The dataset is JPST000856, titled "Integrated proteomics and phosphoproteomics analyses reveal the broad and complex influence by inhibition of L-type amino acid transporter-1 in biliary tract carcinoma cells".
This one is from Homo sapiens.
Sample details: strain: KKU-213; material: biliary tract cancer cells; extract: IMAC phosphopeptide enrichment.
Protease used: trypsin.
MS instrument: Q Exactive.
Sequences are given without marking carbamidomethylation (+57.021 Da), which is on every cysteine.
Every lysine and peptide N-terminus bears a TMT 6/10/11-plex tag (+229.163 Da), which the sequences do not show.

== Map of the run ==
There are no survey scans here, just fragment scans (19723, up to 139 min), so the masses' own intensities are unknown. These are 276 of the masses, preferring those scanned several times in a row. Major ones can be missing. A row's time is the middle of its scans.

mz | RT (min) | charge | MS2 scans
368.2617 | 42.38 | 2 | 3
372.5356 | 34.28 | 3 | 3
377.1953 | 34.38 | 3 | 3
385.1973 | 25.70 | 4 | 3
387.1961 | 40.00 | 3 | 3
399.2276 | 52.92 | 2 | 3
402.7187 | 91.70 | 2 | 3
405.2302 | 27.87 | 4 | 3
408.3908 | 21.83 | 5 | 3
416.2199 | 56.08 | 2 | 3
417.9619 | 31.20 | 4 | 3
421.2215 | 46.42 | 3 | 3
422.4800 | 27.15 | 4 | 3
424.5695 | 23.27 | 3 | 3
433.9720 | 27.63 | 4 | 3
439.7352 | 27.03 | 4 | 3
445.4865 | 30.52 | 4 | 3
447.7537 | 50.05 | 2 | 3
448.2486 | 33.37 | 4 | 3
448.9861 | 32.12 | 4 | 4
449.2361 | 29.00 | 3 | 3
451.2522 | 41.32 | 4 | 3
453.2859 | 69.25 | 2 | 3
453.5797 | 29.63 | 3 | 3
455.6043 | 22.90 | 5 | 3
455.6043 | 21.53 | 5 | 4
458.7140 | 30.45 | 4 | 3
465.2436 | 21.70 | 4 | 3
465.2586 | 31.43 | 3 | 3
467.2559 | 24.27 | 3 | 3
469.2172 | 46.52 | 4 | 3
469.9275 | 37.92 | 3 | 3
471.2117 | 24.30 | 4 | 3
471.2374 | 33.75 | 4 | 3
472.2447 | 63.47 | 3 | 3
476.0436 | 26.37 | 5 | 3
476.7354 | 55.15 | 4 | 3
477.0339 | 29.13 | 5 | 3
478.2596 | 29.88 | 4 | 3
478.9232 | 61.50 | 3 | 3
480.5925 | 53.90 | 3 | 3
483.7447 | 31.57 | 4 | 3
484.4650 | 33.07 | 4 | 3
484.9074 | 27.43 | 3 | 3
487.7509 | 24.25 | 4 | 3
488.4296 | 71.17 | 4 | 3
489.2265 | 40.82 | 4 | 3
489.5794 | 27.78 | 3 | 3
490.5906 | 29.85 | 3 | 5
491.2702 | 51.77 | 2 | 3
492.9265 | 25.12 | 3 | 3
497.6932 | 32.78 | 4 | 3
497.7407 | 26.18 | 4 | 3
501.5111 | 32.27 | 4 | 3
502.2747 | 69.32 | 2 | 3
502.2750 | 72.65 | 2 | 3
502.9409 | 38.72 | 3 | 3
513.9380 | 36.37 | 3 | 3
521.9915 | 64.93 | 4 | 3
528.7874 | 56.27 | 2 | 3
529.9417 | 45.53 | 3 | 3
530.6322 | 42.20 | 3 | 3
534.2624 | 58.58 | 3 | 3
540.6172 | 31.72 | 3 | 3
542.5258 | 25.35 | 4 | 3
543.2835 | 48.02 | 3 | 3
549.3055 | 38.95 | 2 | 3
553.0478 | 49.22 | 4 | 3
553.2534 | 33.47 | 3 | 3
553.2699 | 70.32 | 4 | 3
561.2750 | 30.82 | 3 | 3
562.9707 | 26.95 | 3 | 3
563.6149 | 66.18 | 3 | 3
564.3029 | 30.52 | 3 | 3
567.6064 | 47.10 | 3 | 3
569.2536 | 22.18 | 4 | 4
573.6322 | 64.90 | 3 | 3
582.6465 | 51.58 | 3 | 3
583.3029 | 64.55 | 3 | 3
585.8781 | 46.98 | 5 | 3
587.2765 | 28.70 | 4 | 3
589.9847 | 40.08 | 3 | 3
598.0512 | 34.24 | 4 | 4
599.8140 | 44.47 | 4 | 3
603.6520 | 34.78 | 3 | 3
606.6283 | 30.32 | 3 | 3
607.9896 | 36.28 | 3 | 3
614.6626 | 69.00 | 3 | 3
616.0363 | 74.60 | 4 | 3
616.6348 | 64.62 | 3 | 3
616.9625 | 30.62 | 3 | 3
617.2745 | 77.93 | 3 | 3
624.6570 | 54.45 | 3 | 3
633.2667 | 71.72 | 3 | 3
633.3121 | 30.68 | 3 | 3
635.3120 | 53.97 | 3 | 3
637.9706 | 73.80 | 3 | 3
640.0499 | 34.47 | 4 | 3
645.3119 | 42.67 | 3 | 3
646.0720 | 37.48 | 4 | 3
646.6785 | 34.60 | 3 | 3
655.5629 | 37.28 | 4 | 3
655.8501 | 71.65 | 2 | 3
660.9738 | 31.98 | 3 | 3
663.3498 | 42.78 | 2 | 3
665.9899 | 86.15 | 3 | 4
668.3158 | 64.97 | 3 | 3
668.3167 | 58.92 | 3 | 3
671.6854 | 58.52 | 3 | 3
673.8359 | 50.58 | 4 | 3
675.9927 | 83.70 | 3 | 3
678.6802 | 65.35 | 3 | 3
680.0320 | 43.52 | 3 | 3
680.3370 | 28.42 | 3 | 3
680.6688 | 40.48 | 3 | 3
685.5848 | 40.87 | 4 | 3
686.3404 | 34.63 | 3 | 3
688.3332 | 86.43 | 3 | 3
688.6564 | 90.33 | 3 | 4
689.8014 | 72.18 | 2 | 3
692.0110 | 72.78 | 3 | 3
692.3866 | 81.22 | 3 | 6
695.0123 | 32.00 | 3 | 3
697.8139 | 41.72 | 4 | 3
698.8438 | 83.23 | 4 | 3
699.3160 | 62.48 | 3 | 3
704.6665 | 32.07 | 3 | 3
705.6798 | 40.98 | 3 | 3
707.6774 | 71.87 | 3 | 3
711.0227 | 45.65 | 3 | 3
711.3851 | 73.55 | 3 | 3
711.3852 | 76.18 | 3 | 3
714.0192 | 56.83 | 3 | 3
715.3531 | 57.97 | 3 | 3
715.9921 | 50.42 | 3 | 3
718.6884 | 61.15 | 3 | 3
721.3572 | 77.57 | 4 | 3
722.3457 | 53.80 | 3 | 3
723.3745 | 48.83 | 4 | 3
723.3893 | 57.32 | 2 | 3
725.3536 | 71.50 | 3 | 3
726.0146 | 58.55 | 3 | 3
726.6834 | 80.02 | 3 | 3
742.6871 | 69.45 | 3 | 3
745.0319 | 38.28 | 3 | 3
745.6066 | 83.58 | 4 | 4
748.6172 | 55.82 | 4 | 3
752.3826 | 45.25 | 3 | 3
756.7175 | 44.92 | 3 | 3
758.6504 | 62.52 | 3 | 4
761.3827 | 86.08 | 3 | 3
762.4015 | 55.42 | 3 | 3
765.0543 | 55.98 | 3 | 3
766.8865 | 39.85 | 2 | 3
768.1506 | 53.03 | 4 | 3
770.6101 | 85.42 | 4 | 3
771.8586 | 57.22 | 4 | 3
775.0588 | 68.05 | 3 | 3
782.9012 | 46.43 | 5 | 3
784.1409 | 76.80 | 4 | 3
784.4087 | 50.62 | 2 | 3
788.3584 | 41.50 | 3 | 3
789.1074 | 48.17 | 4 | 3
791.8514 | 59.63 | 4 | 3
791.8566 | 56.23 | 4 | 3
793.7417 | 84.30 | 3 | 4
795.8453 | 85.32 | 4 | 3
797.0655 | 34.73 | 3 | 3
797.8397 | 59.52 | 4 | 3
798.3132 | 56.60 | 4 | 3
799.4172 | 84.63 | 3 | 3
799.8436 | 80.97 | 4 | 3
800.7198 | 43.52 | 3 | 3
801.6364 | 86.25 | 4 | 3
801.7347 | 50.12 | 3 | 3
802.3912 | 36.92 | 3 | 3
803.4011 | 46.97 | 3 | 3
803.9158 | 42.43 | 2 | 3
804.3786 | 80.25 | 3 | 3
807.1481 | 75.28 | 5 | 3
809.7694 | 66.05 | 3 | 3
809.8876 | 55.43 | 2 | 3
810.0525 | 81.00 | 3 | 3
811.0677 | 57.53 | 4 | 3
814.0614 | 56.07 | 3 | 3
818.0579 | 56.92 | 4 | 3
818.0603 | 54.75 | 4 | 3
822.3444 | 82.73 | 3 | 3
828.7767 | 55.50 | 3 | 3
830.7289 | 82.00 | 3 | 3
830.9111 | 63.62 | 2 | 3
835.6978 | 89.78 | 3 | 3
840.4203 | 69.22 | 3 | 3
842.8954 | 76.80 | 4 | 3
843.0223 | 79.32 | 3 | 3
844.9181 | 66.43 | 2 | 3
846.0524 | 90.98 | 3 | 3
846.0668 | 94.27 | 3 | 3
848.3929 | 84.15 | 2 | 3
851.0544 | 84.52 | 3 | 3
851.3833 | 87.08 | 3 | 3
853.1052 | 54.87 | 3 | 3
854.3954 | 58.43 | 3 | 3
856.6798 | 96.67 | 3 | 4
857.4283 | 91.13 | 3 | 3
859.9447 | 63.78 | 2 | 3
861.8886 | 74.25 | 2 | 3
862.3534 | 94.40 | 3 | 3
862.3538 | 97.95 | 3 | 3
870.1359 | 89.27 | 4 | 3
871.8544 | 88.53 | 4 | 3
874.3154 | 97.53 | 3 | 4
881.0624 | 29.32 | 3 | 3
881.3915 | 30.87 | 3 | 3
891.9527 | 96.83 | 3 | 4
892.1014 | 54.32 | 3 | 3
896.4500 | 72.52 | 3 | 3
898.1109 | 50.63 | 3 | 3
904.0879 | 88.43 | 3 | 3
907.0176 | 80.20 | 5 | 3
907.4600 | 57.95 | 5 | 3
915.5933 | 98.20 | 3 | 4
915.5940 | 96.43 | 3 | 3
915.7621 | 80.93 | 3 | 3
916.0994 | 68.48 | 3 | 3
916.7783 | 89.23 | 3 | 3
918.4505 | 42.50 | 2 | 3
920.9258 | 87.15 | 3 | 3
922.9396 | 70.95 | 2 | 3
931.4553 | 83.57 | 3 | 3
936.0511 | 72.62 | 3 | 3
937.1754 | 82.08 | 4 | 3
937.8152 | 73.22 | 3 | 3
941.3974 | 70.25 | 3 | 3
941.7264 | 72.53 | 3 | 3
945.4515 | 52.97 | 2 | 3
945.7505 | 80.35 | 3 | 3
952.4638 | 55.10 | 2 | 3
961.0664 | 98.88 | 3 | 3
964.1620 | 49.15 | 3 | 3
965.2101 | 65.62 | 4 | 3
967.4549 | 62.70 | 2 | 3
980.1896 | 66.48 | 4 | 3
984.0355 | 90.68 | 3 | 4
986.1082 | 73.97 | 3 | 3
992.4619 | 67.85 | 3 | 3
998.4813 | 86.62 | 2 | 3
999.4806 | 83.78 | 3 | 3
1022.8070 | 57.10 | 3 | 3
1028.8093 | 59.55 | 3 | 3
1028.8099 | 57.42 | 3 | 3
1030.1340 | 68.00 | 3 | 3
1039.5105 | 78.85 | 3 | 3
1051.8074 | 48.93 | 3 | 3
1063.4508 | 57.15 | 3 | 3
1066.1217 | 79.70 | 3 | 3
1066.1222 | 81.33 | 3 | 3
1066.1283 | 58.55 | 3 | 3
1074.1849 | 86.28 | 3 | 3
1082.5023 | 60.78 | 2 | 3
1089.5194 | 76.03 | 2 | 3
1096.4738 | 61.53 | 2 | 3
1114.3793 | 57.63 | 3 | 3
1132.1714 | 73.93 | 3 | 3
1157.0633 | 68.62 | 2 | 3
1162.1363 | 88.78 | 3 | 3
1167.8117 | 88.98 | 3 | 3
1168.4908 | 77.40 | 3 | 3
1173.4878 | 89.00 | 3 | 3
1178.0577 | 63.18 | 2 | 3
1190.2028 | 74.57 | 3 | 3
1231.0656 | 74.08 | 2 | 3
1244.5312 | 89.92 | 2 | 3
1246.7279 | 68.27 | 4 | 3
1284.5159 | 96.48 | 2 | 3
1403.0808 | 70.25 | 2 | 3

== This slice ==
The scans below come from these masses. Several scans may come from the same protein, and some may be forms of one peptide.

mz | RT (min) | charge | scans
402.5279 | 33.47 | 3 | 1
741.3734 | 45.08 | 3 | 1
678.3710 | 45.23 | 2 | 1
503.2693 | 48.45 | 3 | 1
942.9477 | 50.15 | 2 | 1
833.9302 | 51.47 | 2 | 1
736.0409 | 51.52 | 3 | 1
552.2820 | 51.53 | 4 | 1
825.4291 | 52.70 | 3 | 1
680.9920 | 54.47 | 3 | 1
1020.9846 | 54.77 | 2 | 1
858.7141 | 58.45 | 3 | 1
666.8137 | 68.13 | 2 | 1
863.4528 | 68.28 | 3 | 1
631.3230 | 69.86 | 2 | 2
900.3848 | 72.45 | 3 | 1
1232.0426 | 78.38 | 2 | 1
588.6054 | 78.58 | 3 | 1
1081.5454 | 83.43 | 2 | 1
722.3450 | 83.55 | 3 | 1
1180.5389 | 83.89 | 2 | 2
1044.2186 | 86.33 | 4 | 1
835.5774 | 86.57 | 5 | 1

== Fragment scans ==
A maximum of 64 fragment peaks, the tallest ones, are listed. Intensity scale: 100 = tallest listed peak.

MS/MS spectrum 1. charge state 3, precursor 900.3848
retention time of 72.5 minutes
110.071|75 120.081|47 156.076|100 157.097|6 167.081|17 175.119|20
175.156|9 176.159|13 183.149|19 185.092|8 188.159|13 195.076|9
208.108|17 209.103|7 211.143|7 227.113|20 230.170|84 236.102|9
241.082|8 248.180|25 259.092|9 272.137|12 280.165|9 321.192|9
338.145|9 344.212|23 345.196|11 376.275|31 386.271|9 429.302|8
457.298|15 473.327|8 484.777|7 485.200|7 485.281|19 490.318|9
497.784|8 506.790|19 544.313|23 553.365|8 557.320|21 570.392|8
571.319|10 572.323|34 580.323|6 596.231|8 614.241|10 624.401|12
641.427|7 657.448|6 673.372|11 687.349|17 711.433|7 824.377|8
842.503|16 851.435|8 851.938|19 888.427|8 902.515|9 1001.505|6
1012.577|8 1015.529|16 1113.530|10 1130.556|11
Peak identities: 156.076 is y1; 227.113 is y2; 485.200 is y4; 614.241 is y5; 824.377 is y7; 386.271 is b1; 570.392 is b3; 641.427 is b4; 842.503 is b6; 209.103 is y2-H2O; 338.145 is y3-H2O; 596.231 is y5-H2O; 553.365 is b3-NH3; 624.401 is b4-NH3; 711.433 is b5-NH3; 1012.577 is b8-H3PO4; 506.790 is b8-H3PO4²⁺; 580.323 is b9-H3PO4²⁺; 110.071 is immonium H; 120.081 is immonium F; 230.170 is whole tag
Likeliest peptide: RALASNTS[Phospho]FFSGCS[Phospho]PIEEEAH
Probability correct: 60%
Runners-up: RALASNTS[Phospho]FFS[Phospho]GCSPIEEEAH (prob. 25%); RALASNT[Phospho]SFFSGCS[Phospho]PIEEEAH (prob. 10%)
Too few site-determining ions to place the modification firmly.
Source protein: Chromosome-associated kinesin KIF4A (KIF4A, O95239) (or a close relative)

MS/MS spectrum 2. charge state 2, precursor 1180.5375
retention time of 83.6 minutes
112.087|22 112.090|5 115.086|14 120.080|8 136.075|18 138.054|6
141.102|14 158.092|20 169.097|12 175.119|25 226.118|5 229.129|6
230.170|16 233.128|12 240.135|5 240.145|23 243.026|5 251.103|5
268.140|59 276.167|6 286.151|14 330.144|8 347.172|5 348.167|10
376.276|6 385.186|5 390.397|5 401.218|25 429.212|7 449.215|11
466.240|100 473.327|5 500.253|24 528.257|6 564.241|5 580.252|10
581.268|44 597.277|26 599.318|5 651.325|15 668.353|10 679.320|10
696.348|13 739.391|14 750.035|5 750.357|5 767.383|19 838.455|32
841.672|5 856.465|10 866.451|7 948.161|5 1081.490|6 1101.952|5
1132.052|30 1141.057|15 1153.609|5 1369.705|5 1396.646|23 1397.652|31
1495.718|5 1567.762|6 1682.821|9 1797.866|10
Peak identities: no ion series assigned
Likeliest peptide: no peptide assigned

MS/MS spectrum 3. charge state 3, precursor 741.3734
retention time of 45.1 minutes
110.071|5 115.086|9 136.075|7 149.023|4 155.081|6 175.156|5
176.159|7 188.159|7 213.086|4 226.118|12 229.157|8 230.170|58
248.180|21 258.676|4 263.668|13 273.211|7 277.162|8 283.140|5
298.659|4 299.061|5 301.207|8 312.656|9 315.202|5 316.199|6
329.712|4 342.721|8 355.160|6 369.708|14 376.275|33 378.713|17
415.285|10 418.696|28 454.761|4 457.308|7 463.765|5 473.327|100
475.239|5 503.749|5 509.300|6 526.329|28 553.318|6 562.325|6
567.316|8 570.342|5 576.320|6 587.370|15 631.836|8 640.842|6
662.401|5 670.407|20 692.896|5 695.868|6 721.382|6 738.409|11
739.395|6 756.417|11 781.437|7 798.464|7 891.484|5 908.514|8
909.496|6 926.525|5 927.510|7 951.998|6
Peak identities: 376.275 is y1; 473.327 is y2; 587.370 is y3; 301.207 is b1; 457.308 is b2; 229.157 is b2²⁺; 312.656 is b3²⁺; 418.696 is b5²⁺; 475.239 is b6²⁺; 503.749 is b7²⁺; 570.342 is y3-NH3; 670.407 is y4-CH4SO; 798.464 is y5-CH4SO; 927.510 is y6-CH4SO; 526.329 is b3-H3PO4; 263.668 is b3-H3PO4²⁺; 738.409 is b5-H3PO4; 369.708 is b5-H3PO4²⁺; 908.514 is b7-H3PO4; 454.761 is b7-H3PO4²⁺; 567.316 is b9-H3PO4²⁺; 631.836 is b10-H3PO4²⁺; 695.868 is b11-H3PO4²⁺; 273.211 is a1; 155.081 is internal GP; 213.086 is internal PD; 226.118 is internal PQ; 283.140 is internal GPQ; 355.160 is internal PQE; 230.170 is whole tag
Likeliest peptide: ARS[Phospho]PDLGPQEQM[Oxidation]NPK
Probability correct: 99%
Source protein: Zinc finger and SCAN domain-containing protein 29 (ZSCAN29, Q8IWY8)

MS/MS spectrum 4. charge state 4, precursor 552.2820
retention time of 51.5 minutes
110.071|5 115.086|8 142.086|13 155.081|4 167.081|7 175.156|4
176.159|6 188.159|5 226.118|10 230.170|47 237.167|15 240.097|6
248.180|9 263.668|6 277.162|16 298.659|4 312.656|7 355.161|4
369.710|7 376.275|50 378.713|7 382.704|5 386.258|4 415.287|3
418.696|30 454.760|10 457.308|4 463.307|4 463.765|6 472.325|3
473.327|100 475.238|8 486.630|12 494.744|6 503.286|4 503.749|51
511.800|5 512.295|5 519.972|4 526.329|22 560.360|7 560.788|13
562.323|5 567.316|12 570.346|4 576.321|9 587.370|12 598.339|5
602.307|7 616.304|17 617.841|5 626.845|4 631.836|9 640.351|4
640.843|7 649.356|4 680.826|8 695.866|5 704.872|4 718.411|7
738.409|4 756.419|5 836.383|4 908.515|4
Relative to scan 3, the neutral mass is about 16.00 Da lighter. Shared peaks include that scan's b2, b3²⁺, b5²⁺, b6²⁺, b7²⁺, y1, y2 and y3.
Peak identities: 376.275 is y1; 473.327 is y2; 237.167 is y2²⁺; 587.370 is y3; 718.411 is y4; 457.308 is b2; 312.656 is b3²⁺; 836.383 is b5; 418.696 is b5²⁺; 475.238 is b6²⁺; 503.749 is b7²⁺; 616.304 is b9²⁺; 680.826 is b10²⁺; 570.346 is y3-NH3; 526.329 is b3-H3PO4; 263.668 is b3-H3PO4²⁺; 738.409 is b5-H3PO4; 369.710 is b5-H3PO4²⁺; 908.515 is b7-H3PO4; 454.760 is b7-H3PO4²⁺; 494.744 is b7-H2O²⁺; 503.286 is b8-H3PO4²⁺; 567.316 is b9-H3PO4²⁺; 631.836 is b10-H3PO4²⁺; 695.866 is b11-H3PO4²⁺; 155.081 is internal GP; 226.118 is internal PQ; 355.161 is internal PQE; 230.170 is whole tag
Likeliest peptide: ARS[Phospho]PDLGPQEQMNPK
Probability correct: 99%
Source protein: Zinc finger and SCAN domain-containing protein 29 (ZSCAN29, Q8IWY8)

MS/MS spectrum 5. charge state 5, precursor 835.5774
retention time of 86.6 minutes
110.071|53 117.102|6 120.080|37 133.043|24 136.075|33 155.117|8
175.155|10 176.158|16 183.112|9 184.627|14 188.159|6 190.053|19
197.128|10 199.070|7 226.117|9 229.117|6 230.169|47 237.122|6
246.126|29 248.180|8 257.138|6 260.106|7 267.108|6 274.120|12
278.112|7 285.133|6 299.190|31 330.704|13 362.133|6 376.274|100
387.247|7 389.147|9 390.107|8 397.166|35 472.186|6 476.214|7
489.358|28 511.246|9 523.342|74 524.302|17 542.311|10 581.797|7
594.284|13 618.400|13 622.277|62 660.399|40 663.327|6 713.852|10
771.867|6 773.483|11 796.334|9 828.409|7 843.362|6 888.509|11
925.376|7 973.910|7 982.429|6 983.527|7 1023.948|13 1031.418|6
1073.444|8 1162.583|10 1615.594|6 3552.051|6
Peak identities: 376.274 is y1; 523.342 is y2; 660.399 is y3; 330.704 is y3²⁺; 773.483 is y4; 387.247 is y4²⁺; 888.509 is y5; 1162.583 is y7; 581.797 is y7²⁺; 663.327 is y8²⁺; 713.852 is y9²⁺; 397.166 is b1; 622.277 is b3; 476.214 is b2-H2O; 524.302 is b3-H3PO4; 594.284 is a3; 197.128 is internal PV; 226.117 is internal PQ; 229.117 is internal VE; 246.126 is internal CL-CO; 257.138 is internal HF-CO; 260.106 is internal VC; 267.108 is internal EH; 274.120 is internal CL; 278.112 is internal YN; 285.133 is internal HF; 389.147 is internal CLD; 390.107 is internal NCD; 110.071 is immonium H; 120.080 is immonium F; 133.043 is immonium C(cam); 136.075 is immonium Y; 230.169 is whole tag
Likeliest peptide: S[Phospho]PQPPVEEEDEHFDDTVVCLDTYNCDLHFK
Probability correct: 90%
Source protein: Heterogeneous nuclear ribonucleoprotein U (HNRNPU, Q00839)

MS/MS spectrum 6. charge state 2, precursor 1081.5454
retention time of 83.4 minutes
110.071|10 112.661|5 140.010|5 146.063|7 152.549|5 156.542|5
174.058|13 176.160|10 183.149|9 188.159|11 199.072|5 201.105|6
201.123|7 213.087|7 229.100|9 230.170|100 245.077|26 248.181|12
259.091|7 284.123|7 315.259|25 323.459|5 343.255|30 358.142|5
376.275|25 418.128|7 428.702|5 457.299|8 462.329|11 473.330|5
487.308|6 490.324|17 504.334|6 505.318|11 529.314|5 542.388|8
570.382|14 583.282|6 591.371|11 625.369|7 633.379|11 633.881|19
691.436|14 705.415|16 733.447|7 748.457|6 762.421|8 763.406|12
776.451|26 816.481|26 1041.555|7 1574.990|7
Peak identities: 376.275 is y1; 505.318 is y2; 763.406 is y4; 343.255 is b1; 490.324 is b2; 591.371 is b3; 705.415 is b4; 776.451 is b5; 487.308 is y2-H2O; 315.259 is a1; 462.329 is a2; 748.457 is a5; 230.170 is whole tag
Likeliest peptide: LFTNAVES[Phospho]LDEEEK
Probability correct: 90%
Source protein: Mis18-binding protein 1 (MIS18BP1, Q6P0N0)

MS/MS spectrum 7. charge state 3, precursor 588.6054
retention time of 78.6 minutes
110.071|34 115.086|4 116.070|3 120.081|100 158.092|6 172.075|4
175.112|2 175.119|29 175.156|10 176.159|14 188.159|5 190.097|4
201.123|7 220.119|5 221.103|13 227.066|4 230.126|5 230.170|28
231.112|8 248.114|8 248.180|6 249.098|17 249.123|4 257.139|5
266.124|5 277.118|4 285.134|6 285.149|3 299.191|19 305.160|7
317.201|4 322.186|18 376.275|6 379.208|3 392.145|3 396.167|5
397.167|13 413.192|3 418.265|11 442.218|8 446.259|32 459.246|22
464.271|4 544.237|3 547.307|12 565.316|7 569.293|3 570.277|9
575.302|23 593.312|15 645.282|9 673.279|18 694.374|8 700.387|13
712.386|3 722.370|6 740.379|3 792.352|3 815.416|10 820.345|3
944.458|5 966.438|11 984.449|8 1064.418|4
Peak identities: 175.119 is y1; 322.186 is y2; 459.246 is y3; 230.126 is y3²⁺; 700.387 is y5; 815.416 is y6; 944.458 is y7; 397.167 is b1; 544.237 is b2; 673.279 is b3; 820.345 is b4; 1064.418 is b6; 158.092 is y1-NH3; 305.160 is y2-NH3; 442.218 is y3-NH3; 569.293 is y4-H2O; 570.277 is y4-NH3; 446.259 is b2-H3PO4; 575.302 is b3-H3PO4; 722.370 is b4-H3PO4; 966.438 is b6-H3PO4; 645.282 is a3; 792.352 is a4; 249.123 is internal FE-CO; 257.139 is internal HF-CO; 266.124 is internal QH; 277.118 is internal FE; 285.134 is internal HF; 379.208 is internal IQH; 392.145 is internal FED; 413.192 is internal QHF; 110.071 is immonium H; 120.081 is immonium F; 230.170 is whole tag
Likeliest peptide: S[Phospho]FEFEDIQHFR
Probability correct: 99%
Source protein: DENN domain-containing protein 2C (DENND2C, Q68D51)

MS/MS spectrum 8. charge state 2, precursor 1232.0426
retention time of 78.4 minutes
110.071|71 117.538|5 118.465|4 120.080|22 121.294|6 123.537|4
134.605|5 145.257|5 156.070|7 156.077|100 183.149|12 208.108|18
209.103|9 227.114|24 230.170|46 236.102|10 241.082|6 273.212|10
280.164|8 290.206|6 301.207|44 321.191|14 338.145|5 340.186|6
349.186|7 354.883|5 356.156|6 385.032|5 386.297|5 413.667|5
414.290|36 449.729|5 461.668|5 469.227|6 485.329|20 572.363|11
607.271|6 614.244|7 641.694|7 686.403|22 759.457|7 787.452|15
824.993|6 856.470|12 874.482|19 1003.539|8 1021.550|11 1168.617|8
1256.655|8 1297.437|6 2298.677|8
Peak identities: 156.077 is y1; 227.114 is y2; 356.156 is y3; 614.244 is y5; 301.207 is b1; 414.290 is b2; 485.329 is b3; 572.363 is b4; 686.403 is b5; 787.452 is b6; 874.482 is b7; 1021.550 is b8; 1168.617 is b9; 209.103 is y2-H2O; 338.145 is y3-H2O; 856.470 is b7-H2O; 1003.539 is b8-H2O; 273.212 is a1; 386.297 is a2; 759.457 is a6; 340.186 is internal PIE; 469.227 is internal PIEE; 110.071 is immonium H; 120.080 is immonium F; 230.170 is whole tag
Likeliest peptide: ALASNTSFFSGCS[Phospho]PIEEEAH
Probability correct: 60%
Runners-up: ALASNTSFFS[Phospho]GCSPIEEEAH (prob. 35%)
Too few site-determining ions to place the modification firmly.
Source protein: Chromosome-associated kinesin KIF4A (KIF4A, O95239) (or a close relative)

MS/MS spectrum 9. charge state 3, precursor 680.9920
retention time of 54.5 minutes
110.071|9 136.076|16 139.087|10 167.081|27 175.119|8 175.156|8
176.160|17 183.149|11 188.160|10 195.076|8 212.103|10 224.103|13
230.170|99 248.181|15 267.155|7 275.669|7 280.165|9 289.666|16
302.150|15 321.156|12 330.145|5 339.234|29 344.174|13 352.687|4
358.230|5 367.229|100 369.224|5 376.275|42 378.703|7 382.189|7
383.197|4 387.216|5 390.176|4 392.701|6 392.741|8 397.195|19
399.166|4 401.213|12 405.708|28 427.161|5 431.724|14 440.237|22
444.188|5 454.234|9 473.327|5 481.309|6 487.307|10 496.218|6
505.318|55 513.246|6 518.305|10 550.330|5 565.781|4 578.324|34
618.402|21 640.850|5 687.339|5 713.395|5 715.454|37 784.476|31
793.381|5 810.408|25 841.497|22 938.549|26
Peak identities: 376.275 is y1; 505.318 is y2; 618.402 is y3; 715.454 is y4; 358.230 is y4²⁺; 367.229 is b1; 578.324 is b3; 289.666 is b3²⁺; 487.307 is y2-H2O; 784.476 is y5-H3PO4; 392.741 is y5-H3PO4²⁺; 841.497 is y6-H3PO4; 938.549 is y7-H3PO4; 518.305 is y8-H3PO4²⁺; 810.408 is b5-H3PO4; 405.708 is b5-H3PO4²⁺; 454.234 is b6-H3PO4²⁺; 339.234 is a1; 550.330 is a3; 212.103 is internal PN; 110.071 is immonium H; 136.076 is immonium Y; 230.170 is whole tag
Likeliest peptide: HPNYS[Phospho]PPGS[Phospho]PIEK
Probability correct: 99%
Source protein: Zinc finger transcription factor Trps1 (TRPS1, Q9UHF7)

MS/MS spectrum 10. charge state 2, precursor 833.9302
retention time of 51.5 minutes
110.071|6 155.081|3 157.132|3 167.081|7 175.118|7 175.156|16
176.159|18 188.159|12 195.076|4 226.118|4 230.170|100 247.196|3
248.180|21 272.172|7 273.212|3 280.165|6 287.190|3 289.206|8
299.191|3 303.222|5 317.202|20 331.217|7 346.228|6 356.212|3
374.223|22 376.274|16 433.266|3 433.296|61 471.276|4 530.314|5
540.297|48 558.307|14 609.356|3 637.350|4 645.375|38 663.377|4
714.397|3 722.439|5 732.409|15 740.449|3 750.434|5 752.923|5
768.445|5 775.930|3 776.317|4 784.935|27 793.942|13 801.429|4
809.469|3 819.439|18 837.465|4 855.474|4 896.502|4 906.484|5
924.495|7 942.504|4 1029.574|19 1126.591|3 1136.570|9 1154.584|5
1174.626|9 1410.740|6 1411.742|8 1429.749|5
Peak identities: 376.274 is y1; 433.296 is y2; 645.375 is y4; 317.202 is b1; 374.223 is b2; 471.276 is b3; 558.307 is b4; 768.445 is b6; 855.474 is b7; 530.314 is y3-H2O; 714.397 is y5-H3PO4; 801.429 is y6-H3PO4; 356.212 is b2-H2O; 540.297 is b4-H2O; 637.350 is b5-H2O; 750.434 is b6-H2O; 837.465 is b7-H2O; 924.495 is b8-H3PO4; 1136.570 is b10-H3PO4; 289.206 is a1; 346.228 is a2; 740.449 is a6; 784.935 is precursor-H3PO4²⁺; 155.081 is internal GP; 230.170 is whole tag
Likeliest peptide: SGPSPLSS[Phospho]PN[Deamidated]GK
Probability correct: 90%
Source protein: Ankyrin repeat domain-containing protein 17 (ANKRD17, O75179)

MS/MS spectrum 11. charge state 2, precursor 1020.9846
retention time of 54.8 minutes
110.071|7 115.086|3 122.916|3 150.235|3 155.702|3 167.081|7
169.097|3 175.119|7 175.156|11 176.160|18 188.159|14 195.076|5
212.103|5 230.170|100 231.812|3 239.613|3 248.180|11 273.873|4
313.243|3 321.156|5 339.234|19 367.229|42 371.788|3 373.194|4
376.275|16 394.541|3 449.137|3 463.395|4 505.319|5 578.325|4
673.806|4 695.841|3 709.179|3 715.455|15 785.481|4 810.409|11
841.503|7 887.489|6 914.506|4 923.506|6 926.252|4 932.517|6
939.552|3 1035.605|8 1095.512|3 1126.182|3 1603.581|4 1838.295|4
Same neutral mass as scan 9, in a different charge state and at about the same time. Recurring here: that scan's b1, b3, y1, y2 and y4.
Peak identities: 376.275 is y1; 505.319 is y2; 715.455 is y4; 367.229 is b1; 578.325 is b3; 841.503 is y6-H3PO4; 1035.605 is y8-H3PO4; 810.409 is b5-H3PO4; 339.234 is a1; 110.071 is immonium H; 230.170 is whole tag
Likeliest peptide: HPNYS[Phospho]PPGS[Phospho]PIEK
Probability correct: 98%
Source protein: Zinc finger transcription factor Trps1 (TRPS1, Q9UHF7)

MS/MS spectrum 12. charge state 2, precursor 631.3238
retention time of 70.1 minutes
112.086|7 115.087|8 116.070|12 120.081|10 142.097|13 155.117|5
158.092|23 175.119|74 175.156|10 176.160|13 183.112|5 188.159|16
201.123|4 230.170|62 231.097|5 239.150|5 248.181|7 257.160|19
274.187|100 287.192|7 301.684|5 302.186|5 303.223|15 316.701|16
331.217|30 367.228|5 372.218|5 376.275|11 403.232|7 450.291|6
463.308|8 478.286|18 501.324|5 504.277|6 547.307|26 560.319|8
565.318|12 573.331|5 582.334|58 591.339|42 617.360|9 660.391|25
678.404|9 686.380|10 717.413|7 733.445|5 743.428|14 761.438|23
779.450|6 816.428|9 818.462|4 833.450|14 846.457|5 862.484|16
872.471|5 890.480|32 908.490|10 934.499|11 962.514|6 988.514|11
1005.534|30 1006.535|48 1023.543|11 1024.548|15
Peak identities: 175.119 is y1; 274.187 is y2; 403.232 is y3; 504.277 is y4; 617.360 is y5; 331.217 is b1; 478.286 is b2; 158.092 is y1-NH3; 257.160 is y2-NH3; 686.380 is y6-H3PO4; 833.450 is y7-H3PO4; 547.307 is b3-H3PO4; 660.391 is b4-H3PO4; 761.438 is b5-H3PO4; 890.480 is b6-H3PO4; 303.223 is a1; 450.291 is a2; 582.334 is precursor-H3PO4²⁺; 231.097 is internal TE; 112.086 is immonium R-NH3; 120.081 is immonium F; 230.170 is whole tag
Likeliest peptide: TFS[Phospho]LTEVR
Probability correct: 85%
Runners-up: TFSLT[Phospho]EVR (prob. 15%)
Too few site-determining ions to place the modification firmly.
Source protein: Chromosome-associated kinesin KIF4A (KIF4A, O95239)

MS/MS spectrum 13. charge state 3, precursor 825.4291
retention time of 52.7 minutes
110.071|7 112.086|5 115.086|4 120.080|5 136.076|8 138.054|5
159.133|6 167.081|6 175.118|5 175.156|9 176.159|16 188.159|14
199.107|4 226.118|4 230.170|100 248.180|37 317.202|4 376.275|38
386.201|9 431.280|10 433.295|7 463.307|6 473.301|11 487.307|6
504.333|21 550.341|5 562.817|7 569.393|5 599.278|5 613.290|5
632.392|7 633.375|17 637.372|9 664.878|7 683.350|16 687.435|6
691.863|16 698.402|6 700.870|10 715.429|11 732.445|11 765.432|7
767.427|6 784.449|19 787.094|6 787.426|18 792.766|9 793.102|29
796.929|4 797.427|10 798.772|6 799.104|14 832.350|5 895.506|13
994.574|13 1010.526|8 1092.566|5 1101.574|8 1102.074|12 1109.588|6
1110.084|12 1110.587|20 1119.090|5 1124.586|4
Peak identities: 376.275 is y1; 504.333 is y2; 633.375 is y3; 732.445 is y4; 895.506 is y5; 994.574 is y6; 796.929 is y11²⁺; 317.202 is b1; 473.301 is b2; 715.429 is b4; 487.307 is y2-NH3; 1092.566 is y7-NH3; 698.402 is b4-NH3; 784.449 is b5-H3PO4; 691.863 is b10-H3PO4²⁺; 687.435 is a4; 792.766 is precursor-H3PO4³⁺; 599.278 is internal PERTD; 112.086 is immonium R-NH3; 136.076 is immonium Y; 230.170 is whole tag
Likeliest peptide: SRIES[Phospho]PERTDVYVEQK
Probability correct: 98%
Source protein: Zinc finger and BTB domain-containing protein 34 (ZBTB34, Q8NCN2)

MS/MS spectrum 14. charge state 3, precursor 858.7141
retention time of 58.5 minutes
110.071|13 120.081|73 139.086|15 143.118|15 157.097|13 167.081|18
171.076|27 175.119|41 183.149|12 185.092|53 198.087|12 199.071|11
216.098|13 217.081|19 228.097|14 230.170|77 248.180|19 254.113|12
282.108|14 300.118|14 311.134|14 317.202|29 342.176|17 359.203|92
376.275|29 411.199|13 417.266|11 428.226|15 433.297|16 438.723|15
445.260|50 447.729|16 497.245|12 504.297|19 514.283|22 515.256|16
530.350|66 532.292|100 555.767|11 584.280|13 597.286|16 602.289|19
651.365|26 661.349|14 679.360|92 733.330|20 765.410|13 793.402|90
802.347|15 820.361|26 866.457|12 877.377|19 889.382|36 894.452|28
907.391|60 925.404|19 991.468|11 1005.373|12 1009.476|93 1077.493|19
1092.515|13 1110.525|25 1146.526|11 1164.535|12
Peak identities: 175.119 is y1; 359.203 is y3; 1005.373 is y9; 317.202 is b1; 445.260 is b2; 532.292 is b3; 679.360 is b4; 793.402 is b5; 894.452 is b6; 1009.476 is b7; 1110.525 is b8; 342.176 is y3-NH3; 602.289 is y6-H3PO4; 733.330 is y7-H3PO4; 820.361 is y8-H3PO4; 907.391 is y9-H3PO4; 1077.493 is y11-H3PO4; 1164.535 is y12-H3PO4; 514.283 is b3-H2O; 661.349 is b4-H2O; 991.468 is b7-H2O; 1092.515 is b8-H2O; 417.266 is a2; 504.297 is a3; 651.365 is a4; 765.410 is a5; 866.457 is a6; 157.097 is internal PS-CO; 167.081 is internal PS-H2O; 185.092 is internal PS; 198.087 is internal QS-H2O; 199.071 is internal TD-H2O; 216.098 is internal QS; 217.081 is internal TD; 120.081 is immonium F; 230.170 is whole tag
Likeliest peptide: SQSFNTDTTTSGISSMSSS[Phospho]PSR
Probability correct: 95%
Source protein: Rapamycin-insensitive companion of mTOR (RICTOR, Q6R327)

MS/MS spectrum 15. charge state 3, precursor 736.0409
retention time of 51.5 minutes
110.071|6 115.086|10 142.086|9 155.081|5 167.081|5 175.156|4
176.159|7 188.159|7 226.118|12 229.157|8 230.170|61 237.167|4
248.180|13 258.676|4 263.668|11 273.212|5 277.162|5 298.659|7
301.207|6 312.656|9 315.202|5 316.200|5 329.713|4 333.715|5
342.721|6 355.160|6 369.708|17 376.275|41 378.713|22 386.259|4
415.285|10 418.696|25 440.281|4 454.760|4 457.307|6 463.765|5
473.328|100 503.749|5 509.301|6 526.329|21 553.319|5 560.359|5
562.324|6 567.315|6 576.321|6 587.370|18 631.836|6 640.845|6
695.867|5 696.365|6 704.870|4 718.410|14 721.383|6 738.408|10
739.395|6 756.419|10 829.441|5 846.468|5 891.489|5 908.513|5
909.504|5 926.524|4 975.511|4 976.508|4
The same neutral mass as scan 4, in a different charge state and at about the same time. Shared peaks include that scan's b3²⁺, b5²⁺, b7²⁺, y1, y2, y2²⁺, y3 and y4.
Peak identities: 376.275 is y1; 473.328 is y2; 237.167 is y2²⁺; 587.370 is y3; 718.410 is y4; 846.468 is y5; 975.511 is y6; 301.207 is b1; 457.307 is b2; 229.157 is b2²⁺; 312.656 is b3²⁺; 418.696 is b5²⁺; 503.749 is b7²⁺; 829.441 is y5-NH3; 440.281 is b2-NH3; 526.329 is b3-H3PO4; 263.668 is b3-H3PO4²⁺; 738.408 is b5-H3PO4; 369.708 is b5-H3PO4²⁺; 908.513 is b7-H3PO4; 454.760 is b7-H3PO4²⁺; 567.315 is b9-H3PO4²⁺; 631.836 is b10-H3PO4²⁺; 695.867 is b11-H3PO4²⁺; 273.212 is a1; 155.081 is internal GP; 226.118 is internal PQ; 355.160 is internal PQE; 230.170 is whole tag; 696.365 is b11-H3PO4²⁺ iso1; 976.508 is y6 iso1
Likeliest peptide: ARS[Phospho]PDLGPQEQMNPK
Probability correct: 99%
Source protein: Zinc finger and SCAN domain-containing protein 29 (ZSCAN29, Q8IWY8)

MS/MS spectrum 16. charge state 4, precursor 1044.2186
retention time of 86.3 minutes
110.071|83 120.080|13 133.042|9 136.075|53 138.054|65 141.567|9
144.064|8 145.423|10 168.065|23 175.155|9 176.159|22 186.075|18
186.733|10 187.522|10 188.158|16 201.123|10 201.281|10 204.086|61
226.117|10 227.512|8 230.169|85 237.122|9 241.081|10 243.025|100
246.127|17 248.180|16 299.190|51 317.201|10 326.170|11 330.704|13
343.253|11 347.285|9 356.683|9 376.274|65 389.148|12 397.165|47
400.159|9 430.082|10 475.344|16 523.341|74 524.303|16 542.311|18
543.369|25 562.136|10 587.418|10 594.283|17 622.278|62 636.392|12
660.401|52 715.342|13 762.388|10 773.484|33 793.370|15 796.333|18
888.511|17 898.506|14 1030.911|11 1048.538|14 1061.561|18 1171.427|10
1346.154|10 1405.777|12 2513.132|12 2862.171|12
The same neutral mass as scan 5, at another charge and at about the same time. The peaks in common include that scan's b1, b3, y1, y2, y3, y3²⁺, y4 and y5.
Peak identities: 376.274 is y1; 523.341 is y2; 660.401 is y3; 330.704 is y3²⁺; 773.484 is y4; 888.511 is y5; 1048.538 is y6; 397.165 is b1; 622.278 is b3; 1030.911 is b15²⁺; 524.303 is b3-H3PO4; 793.370 is b12-H3PO4²⁺; 594.283 is a3; 326.170 is internal PVE; 389.148 is internal CLD; 400.159 is internal HFD; 110.071 is immonium H; 120.080 is immonium F; 133.042 is immonium C(cam); 136.075 is immonium Y; 230.169 is whole tag
Likeliest peptide: S[Phospho]PQPPVEEEDEHFDDTVVCLDTYNCDLHFK
Probability correct: 90%
Source protein: Heterogeneous nuclear ribonucleoprotein U (HNRNPU, Q00839)

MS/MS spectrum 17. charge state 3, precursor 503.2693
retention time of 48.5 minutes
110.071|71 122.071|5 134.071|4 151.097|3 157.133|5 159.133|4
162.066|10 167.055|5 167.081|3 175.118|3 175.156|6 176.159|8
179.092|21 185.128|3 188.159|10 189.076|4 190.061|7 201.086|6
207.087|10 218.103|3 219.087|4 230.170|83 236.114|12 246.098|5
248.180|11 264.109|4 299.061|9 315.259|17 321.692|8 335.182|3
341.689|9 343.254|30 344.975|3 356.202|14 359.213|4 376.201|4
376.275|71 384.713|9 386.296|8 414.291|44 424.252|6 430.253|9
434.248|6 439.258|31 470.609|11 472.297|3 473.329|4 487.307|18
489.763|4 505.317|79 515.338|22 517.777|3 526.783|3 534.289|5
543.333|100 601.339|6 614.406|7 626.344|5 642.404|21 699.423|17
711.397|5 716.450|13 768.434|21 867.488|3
Peak identities: 376.275 is y1; 505.317 is y2; 321.692 is y3²⁺; 343.254 is b1; 414.291 is b2; 543.333 is b3; 642.404 is b4; 699.423 is b5; 487.307 is y2-H2O; 711.397 is y4-H3PO4; 356.202 is y4-H3PO4²⁺; 384.713 is y5-H3PO4²⁺; 867.488 is y6-H3PO4; 434.248 is y6-H3PO4²⁺; 534.289 is y8-H3PO4²⁺; 517.777 is b8-H3PO4²⁺; 315.259 is a1; 386.296 is a2; 515.338 is a3; 614.406 is a4; 470.609 is precursor-H3PO4³⁺; 201.086 is internal AE; 110.071 is immonium H; 230.170 is whole tag
Likeliest peptide: LAEVGS[Phospho]HEK
Probability correct: 99%
Source protein: Membrane-associated tyrosine- and threonine-specific cdc2-inhibitory kinase (PKMYT1, Q99640)

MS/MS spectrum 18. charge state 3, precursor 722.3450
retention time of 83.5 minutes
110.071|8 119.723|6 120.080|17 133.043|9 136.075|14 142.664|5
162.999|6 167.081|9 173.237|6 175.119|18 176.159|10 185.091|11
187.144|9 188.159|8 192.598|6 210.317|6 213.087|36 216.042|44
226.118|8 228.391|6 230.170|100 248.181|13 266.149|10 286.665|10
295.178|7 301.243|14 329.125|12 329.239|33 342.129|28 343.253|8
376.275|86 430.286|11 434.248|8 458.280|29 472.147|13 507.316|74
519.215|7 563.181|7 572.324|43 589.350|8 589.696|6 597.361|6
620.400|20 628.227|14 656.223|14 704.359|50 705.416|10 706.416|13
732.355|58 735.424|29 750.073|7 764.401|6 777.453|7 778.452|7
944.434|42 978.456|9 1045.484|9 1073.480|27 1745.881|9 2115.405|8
Peak identities: 376.275 is y1; 507.316 is y2; 620.400 is y3; 735.424 is y4; 978.456 is y5; 329.239 is b1; 458.280 is b2; 572.324 is b3; 732.355 is b4; 944.434 is b6; 1073.480 is b7; 301.243 is a1; 430.286 is a2; 704.359 is a4; 1045.484 is a7; 185.091 is internal PD-CO; 213.087 is internal PD; 342.129 is internal PDE; 472.147 is internal LY[Phospho]D; 133.043 is immonium C(cam); 136.075 is immonium Y; 216.042 is immonium Y(ph); 230.170 is whole tag
Likeliest peptide: VENCPDELY[Phospho]DIMK via the M+1 peak
Probability correct: 99%
Source protein: Tyrosine-protein kinase Lyn (LYN, P07948)

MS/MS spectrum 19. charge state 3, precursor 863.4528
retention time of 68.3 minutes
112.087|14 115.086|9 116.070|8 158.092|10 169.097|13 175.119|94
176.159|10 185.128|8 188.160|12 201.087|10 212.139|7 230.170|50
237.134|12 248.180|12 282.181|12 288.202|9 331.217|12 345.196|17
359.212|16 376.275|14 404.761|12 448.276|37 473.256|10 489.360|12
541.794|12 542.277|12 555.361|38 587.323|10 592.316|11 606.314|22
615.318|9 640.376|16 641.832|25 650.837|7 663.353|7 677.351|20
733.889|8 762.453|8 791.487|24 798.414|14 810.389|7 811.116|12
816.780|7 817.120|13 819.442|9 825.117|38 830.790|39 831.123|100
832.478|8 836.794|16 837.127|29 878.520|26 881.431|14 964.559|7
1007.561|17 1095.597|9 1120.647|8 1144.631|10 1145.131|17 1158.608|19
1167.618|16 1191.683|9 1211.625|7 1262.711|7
Peak identities: 175.119 is y1; 555.361 is y5; 404.761 is y7²⁺; 448.276 is y8²⁺; 640.376 is y12²⁺; 832.478 is y16²⁺; 359.212 is b1; 473.256 is b2; 158.092 is y1-NH3; 791.487 is y7-NH3; 878.520 is y8-NH3; 1007.561 is y9-NH3; 1120.647 is y10-NH3; 1191.683 is y11-NH3; 1262.711 is y12-NH3; 542.277 is b3-H3PO4; 541.794 is b8-H3PO4²⁺; 1211.625 is b9-H3PO4; 606.314 is b9-H3PO4²⁺; 641.832 is b10-H3PO4²⁺; 677.351 is b11-H3PO4²⁺; 733.889 is b12-H3PO4²⁺; 798.414 is b13-H3PO4²⁺; 331.217 is a1; 830.790 is precursor-H3PO4³⁺; 169.097 is internal PA; 185.128 is internal AL; 201.087 is internal EA; 282.181 is internal PAL; 112.087 is immonium R-NH3; 230.170 is whole tag; 831.123 is precursor-H3PO4³⁺ iso1
Likeliest peptide: ENS[Phospho]REALAEAALESPRPALVR
Probability correct: 99%
Source protein: Na(+)/H(+) exchange regulatory cofactor NHE-RF1 (NHERF1, O14745)

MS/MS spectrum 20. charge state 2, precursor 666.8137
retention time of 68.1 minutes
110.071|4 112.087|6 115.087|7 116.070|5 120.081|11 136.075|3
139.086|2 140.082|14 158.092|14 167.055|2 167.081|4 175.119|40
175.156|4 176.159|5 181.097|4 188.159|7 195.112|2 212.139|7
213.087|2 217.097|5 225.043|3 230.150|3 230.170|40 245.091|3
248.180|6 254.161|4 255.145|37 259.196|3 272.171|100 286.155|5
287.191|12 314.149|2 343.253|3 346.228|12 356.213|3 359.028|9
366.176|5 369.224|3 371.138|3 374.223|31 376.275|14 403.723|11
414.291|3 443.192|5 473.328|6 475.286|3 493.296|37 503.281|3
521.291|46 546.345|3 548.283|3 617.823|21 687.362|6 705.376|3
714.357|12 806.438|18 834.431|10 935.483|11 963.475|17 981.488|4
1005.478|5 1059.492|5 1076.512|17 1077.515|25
Peak identities: 175.119 is y1; 272.171 is y2; 548.283 is y4; 287.191 is b1; 374.223 is b2; 521.291 is b3; 158.092 is y1-NH3; 254.161 is y2-H2O; 255.145 is y2-NH3; 714.357 is y6-H3PO4; 356.213 is b2-H2O; 503.281 is b3-H2O; 687.362 is b5-H3PO4; 834.431 is b6-H3PO4; 963.475 is b7-H3PO4; 259.196 is a1; 346.228 is a2; 493.296 is a3; 617.823 is precursor-H3PO4²⁺; 112.087 is immonium R-NH3; 120.081 is immonium F; 230.170 is whole tag
Likeliest peptide: GSFPS[Phospho]FEPR
Probability correct: 99%
Source protein: Membrane-associated tyrosine- and threonine-specific cdc2-inhibitory kinase (PKMYT1, Q99640)

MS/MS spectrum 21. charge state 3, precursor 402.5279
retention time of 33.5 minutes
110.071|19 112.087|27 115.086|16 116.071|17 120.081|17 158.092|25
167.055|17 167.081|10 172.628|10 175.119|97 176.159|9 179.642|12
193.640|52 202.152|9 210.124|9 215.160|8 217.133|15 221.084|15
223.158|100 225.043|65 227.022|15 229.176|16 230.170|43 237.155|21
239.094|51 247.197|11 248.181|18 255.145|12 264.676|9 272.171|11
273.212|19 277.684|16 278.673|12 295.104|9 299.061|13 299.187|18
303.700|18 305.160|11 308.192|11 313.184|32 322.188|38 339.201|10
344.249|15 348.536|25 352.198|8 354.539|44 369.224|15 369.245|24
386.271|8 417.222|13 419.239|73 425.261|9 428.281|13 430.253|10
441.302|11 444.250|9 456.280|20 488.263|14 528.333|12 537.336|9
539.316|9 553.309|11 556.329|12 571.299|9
Peak identities: 175.119 is y1; 322.188 is y2; 419.239 is y3; 210.124 is y3²⁺; 386.271 is b1; 193.640 is b1²⁺; 237.155 is b2²⁺; 158.092 is y1-NH3; 305.160 is y2-NH3; 488.263 is y4-H3PO4; 456.280 is b2-NH3; 112.087 is immonium R-NH3; 120.081 is immonium F; 230.170 is whole tag
Likeliest peptide: RSM[Oxidation]S[Phospho]PFR
Probability correct: 99%
Source protein: Membrane-associated tyrosine- and threonine-specific cdc2-inhibitory kinase (PKMYT1, Q99640)

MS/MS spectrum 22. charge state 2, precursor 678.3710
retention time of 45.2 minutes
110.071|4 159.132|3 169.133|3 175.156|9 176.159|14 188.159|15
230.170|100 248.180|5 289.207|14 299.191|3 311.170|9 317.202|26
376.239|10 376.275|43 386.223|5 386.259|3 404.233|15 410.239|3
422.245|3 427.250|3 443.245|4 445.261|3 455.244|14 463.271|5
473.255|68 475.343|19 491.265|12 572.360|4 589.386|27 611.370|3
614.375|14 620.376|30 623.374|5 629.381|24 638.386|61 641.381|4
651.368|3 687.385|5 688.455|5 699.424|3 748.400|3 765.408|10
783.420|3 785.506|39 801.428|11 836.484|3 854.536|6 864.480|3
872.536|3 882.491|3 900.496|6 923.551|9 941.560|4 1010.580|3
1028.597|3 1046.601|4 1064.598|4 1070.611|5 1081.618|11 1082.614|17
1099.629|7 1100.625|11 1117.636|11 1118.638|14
Peak identities: 376.275 is y1; 475.343 is y2; 589.386 is y3; 688.455 is y4; 785.506 is y5; 317.202 is b1; 404.233 is b2; 572.360 is y3-NH3; 854.536 is y6-H3PO4; 941.560 is y7-H3PO4; 386.223 is b2-H2O; 473.255 is b3-H3PO4; 783.420 is b6-H3PO4; 882.491 is b7-H3PO4; 289.207 is a1; 376.239 is a2; 629.381 is precursor-H3PO4²⁺; 311.170 is internal PVN; 410.239 is internal PVNV; 230.170 is whole tag
Likeliest peptide: SSS[Phospho]PVNVK
Probability correct: 95%
Source protein: Heterogeneous nuclear ribonucleoprotein U (HNRNPU, Q00839)

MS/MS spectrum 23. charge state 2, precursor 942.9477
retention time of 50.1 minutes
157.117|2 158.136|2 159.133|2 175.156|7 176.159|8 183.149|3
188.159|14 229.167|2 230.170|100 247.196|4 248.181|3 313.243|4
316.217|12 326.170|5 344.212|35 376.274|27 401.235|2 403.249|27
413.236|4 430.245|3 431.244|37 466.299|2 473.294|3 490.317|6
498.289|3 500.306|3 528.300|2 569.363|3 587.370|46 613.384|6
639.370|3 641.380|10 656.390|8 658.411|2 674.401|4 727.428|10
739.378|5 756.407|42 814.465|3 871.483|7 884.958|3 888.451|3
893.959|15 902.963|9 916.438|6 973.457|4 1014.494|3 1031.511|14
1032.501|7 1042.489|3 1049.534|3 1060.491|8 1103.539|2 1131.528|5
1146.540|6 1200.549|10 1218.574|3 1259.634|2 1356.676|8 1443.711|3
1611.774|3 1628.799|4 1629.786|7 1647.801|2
Peak identities: 376.274 is y1; 490.317 is y2; 587.370 is y3; 344.212 is b1; 431.244 is b2; 528.300 is b3; 641.380 is b4; 756.407 is b5; 916.438 is b6; 973.457 is b7; 1060.491 is b8; 1131.528 is b9; 473.294 is y2-NH3; 569.363 is y3-H2O; 656.390 is y4-H3PO4; 727.428 is y5-H3PO4; 814.465 is y6-H3PO4; 871.483 is y7-H3PO4; 1031.511 is y8-H3PO4; 1146.540 is y9-H3PO4; 1356.676 is y11-H3PO4; 1443.711 is y12-H3PO4; 413.236 is b2-H2O; 739.378 is b5-NH3; 1042.489 is b8-H2O; 1200.549 is b10-H3PO4; 316.217 is a1; 403.249 is a2; 500.306 is a3; 613.384 is a4; 1032.501 is a8; 1103.539 is a9; 893.959 is precursor-H3PO4²⁺; 326.170 is internal PLD; 230.170 is whole tag
Likeliest peptide: NSPLDCGSAS[Phospho]PNK
Probability correct: 99%
Source protein: Ankyrin repeat domain-containing protein 17 (ANKRD17, O75179)

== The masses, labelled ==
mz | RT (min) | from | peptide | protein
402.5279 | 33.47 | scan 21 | RSM[Oxidation]S[Phospho]PFR | PKMYT1
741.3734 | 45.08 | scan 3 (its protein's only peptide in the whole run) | ARS[Phospho]PDLGPQEQM[Oxidation]NPK | ZSCAN29 (rests on one peptide)
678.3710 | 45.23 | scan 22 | SSS[Phospho]PVNVK | HNRNPU
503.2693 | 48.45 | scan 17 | LAEVGS[Phospho]HEK | PKMYT1
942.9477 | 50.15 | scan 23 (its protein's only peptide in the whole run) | NSPLDCGSAS[Phospho]PNK | ANKRD17 (rests on one peptide)
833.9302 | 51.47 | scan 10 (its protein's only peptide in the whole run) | SGPSPLSS[Phospho]PN[Deamidated]GK | ANKRD17 (rests on one peptide)
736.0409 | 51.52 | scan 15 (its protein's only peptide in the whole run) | ARS[Phospho]PDLGPQEQMNPK | ZSCAN29 (rests on one peptide)
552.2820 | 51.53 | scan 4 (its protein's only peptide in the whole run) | ARS[Phospho]PDLGPQEQMNPK | ZSCAN29 (rests on one peptide)
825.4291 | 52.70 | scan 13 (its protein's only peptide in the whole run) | SRIES[Phospho]PERTDVYVEQK | ZBTB34 (rests on one peptide)
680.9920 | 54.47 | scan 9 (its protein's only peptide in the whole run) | HPNYS[Phospho]PPGS[Phospho]PIEK | TRPS1 (rests on one peptide)
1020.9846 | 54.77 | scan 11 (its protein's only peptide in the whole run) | HPNYS[Phospho]PPGS[Phospho]PIEK | TRPS1 (rests on one peptide)
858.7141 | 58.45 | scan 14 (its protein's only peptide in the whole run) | SQSFNTDTTTSGISSMSSS[Phospho]PSR | RICTOR (rests on one peptide)
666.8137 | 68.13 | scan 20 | GSFPS[Phospho]FEPR | PKMYT1
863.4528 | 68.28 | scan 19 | ENS[Phospho]REALAEAALESPRPALVR | NHERF1
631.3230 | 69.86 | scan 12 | TFS[Phospho]LTEVR (site uncertain) | KIF4A
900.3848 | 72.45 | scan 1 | RALASNTS[Phospho]FFSGCS[Phospho]PIEEEAH (site uncertain) | KIF4A (or a close relative)
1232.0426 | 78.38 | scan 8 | ALASNTSFFSGCS[Phospho]PIEEEAH (site uncertain) | KIF4A (or a close relative)
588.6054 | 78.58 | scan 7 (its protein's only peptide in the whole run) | S[Phospho]FEFEDIQHFR | DENND2C (rests on one peptide)
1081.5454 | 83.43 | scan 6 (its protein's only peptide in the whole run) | LFTNAVES[Phospho]LDEEEK | MIS18BP1 (rests on one peptide)
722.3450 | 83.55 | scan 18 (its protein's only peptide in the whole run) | VENCPDELY[Phospho]DIMK via the M+1 peak | LYN (rests on one peptide)
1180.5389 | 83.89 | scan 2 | unlabelled | -
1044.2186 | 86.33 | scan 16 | S[Phospho]PQPPVEEEDEHFDDTVVCLDTYNCDLHFK | HNRNPU
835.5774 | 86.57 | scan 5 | S[Phospho]PQPPVEEEDEHFDDTVVCLDTYNCDLHFK | HNRNPU

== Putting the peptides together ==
- Scans 1, 8 and 12: 3 peptides of Chromosome-associated kinesin KIF4A (KIF4A, O95239). These scans cover residues 799-806 and 1212-1232 of its 1232 residues. 2 of the peptides could also come from a close relative.
- Scans 5, 16 and 22: 2 peptides of Heterogeneous nuclear ribonucleoprotein U (HNRNPU, Q00839). These scans cover residues 2-9 and 271-300 of its 825 residues.
- Scans 10 and 23: 2 peptides of Ankyrin repeat domain-containing protein 17 (ANKRD17, O75179). These scans cover residues 1693-1704 and 2058-2070 of its 2603 residues.
- Scans 17, 20 and 21: 3 peptides of Membrane-associated tyrosine- and threonine-specific cdc2-inhibitory kinase (PKMYT1, Q99640). These scans cover residues 140-146, 155-163 and 478-486 of its 499 residues.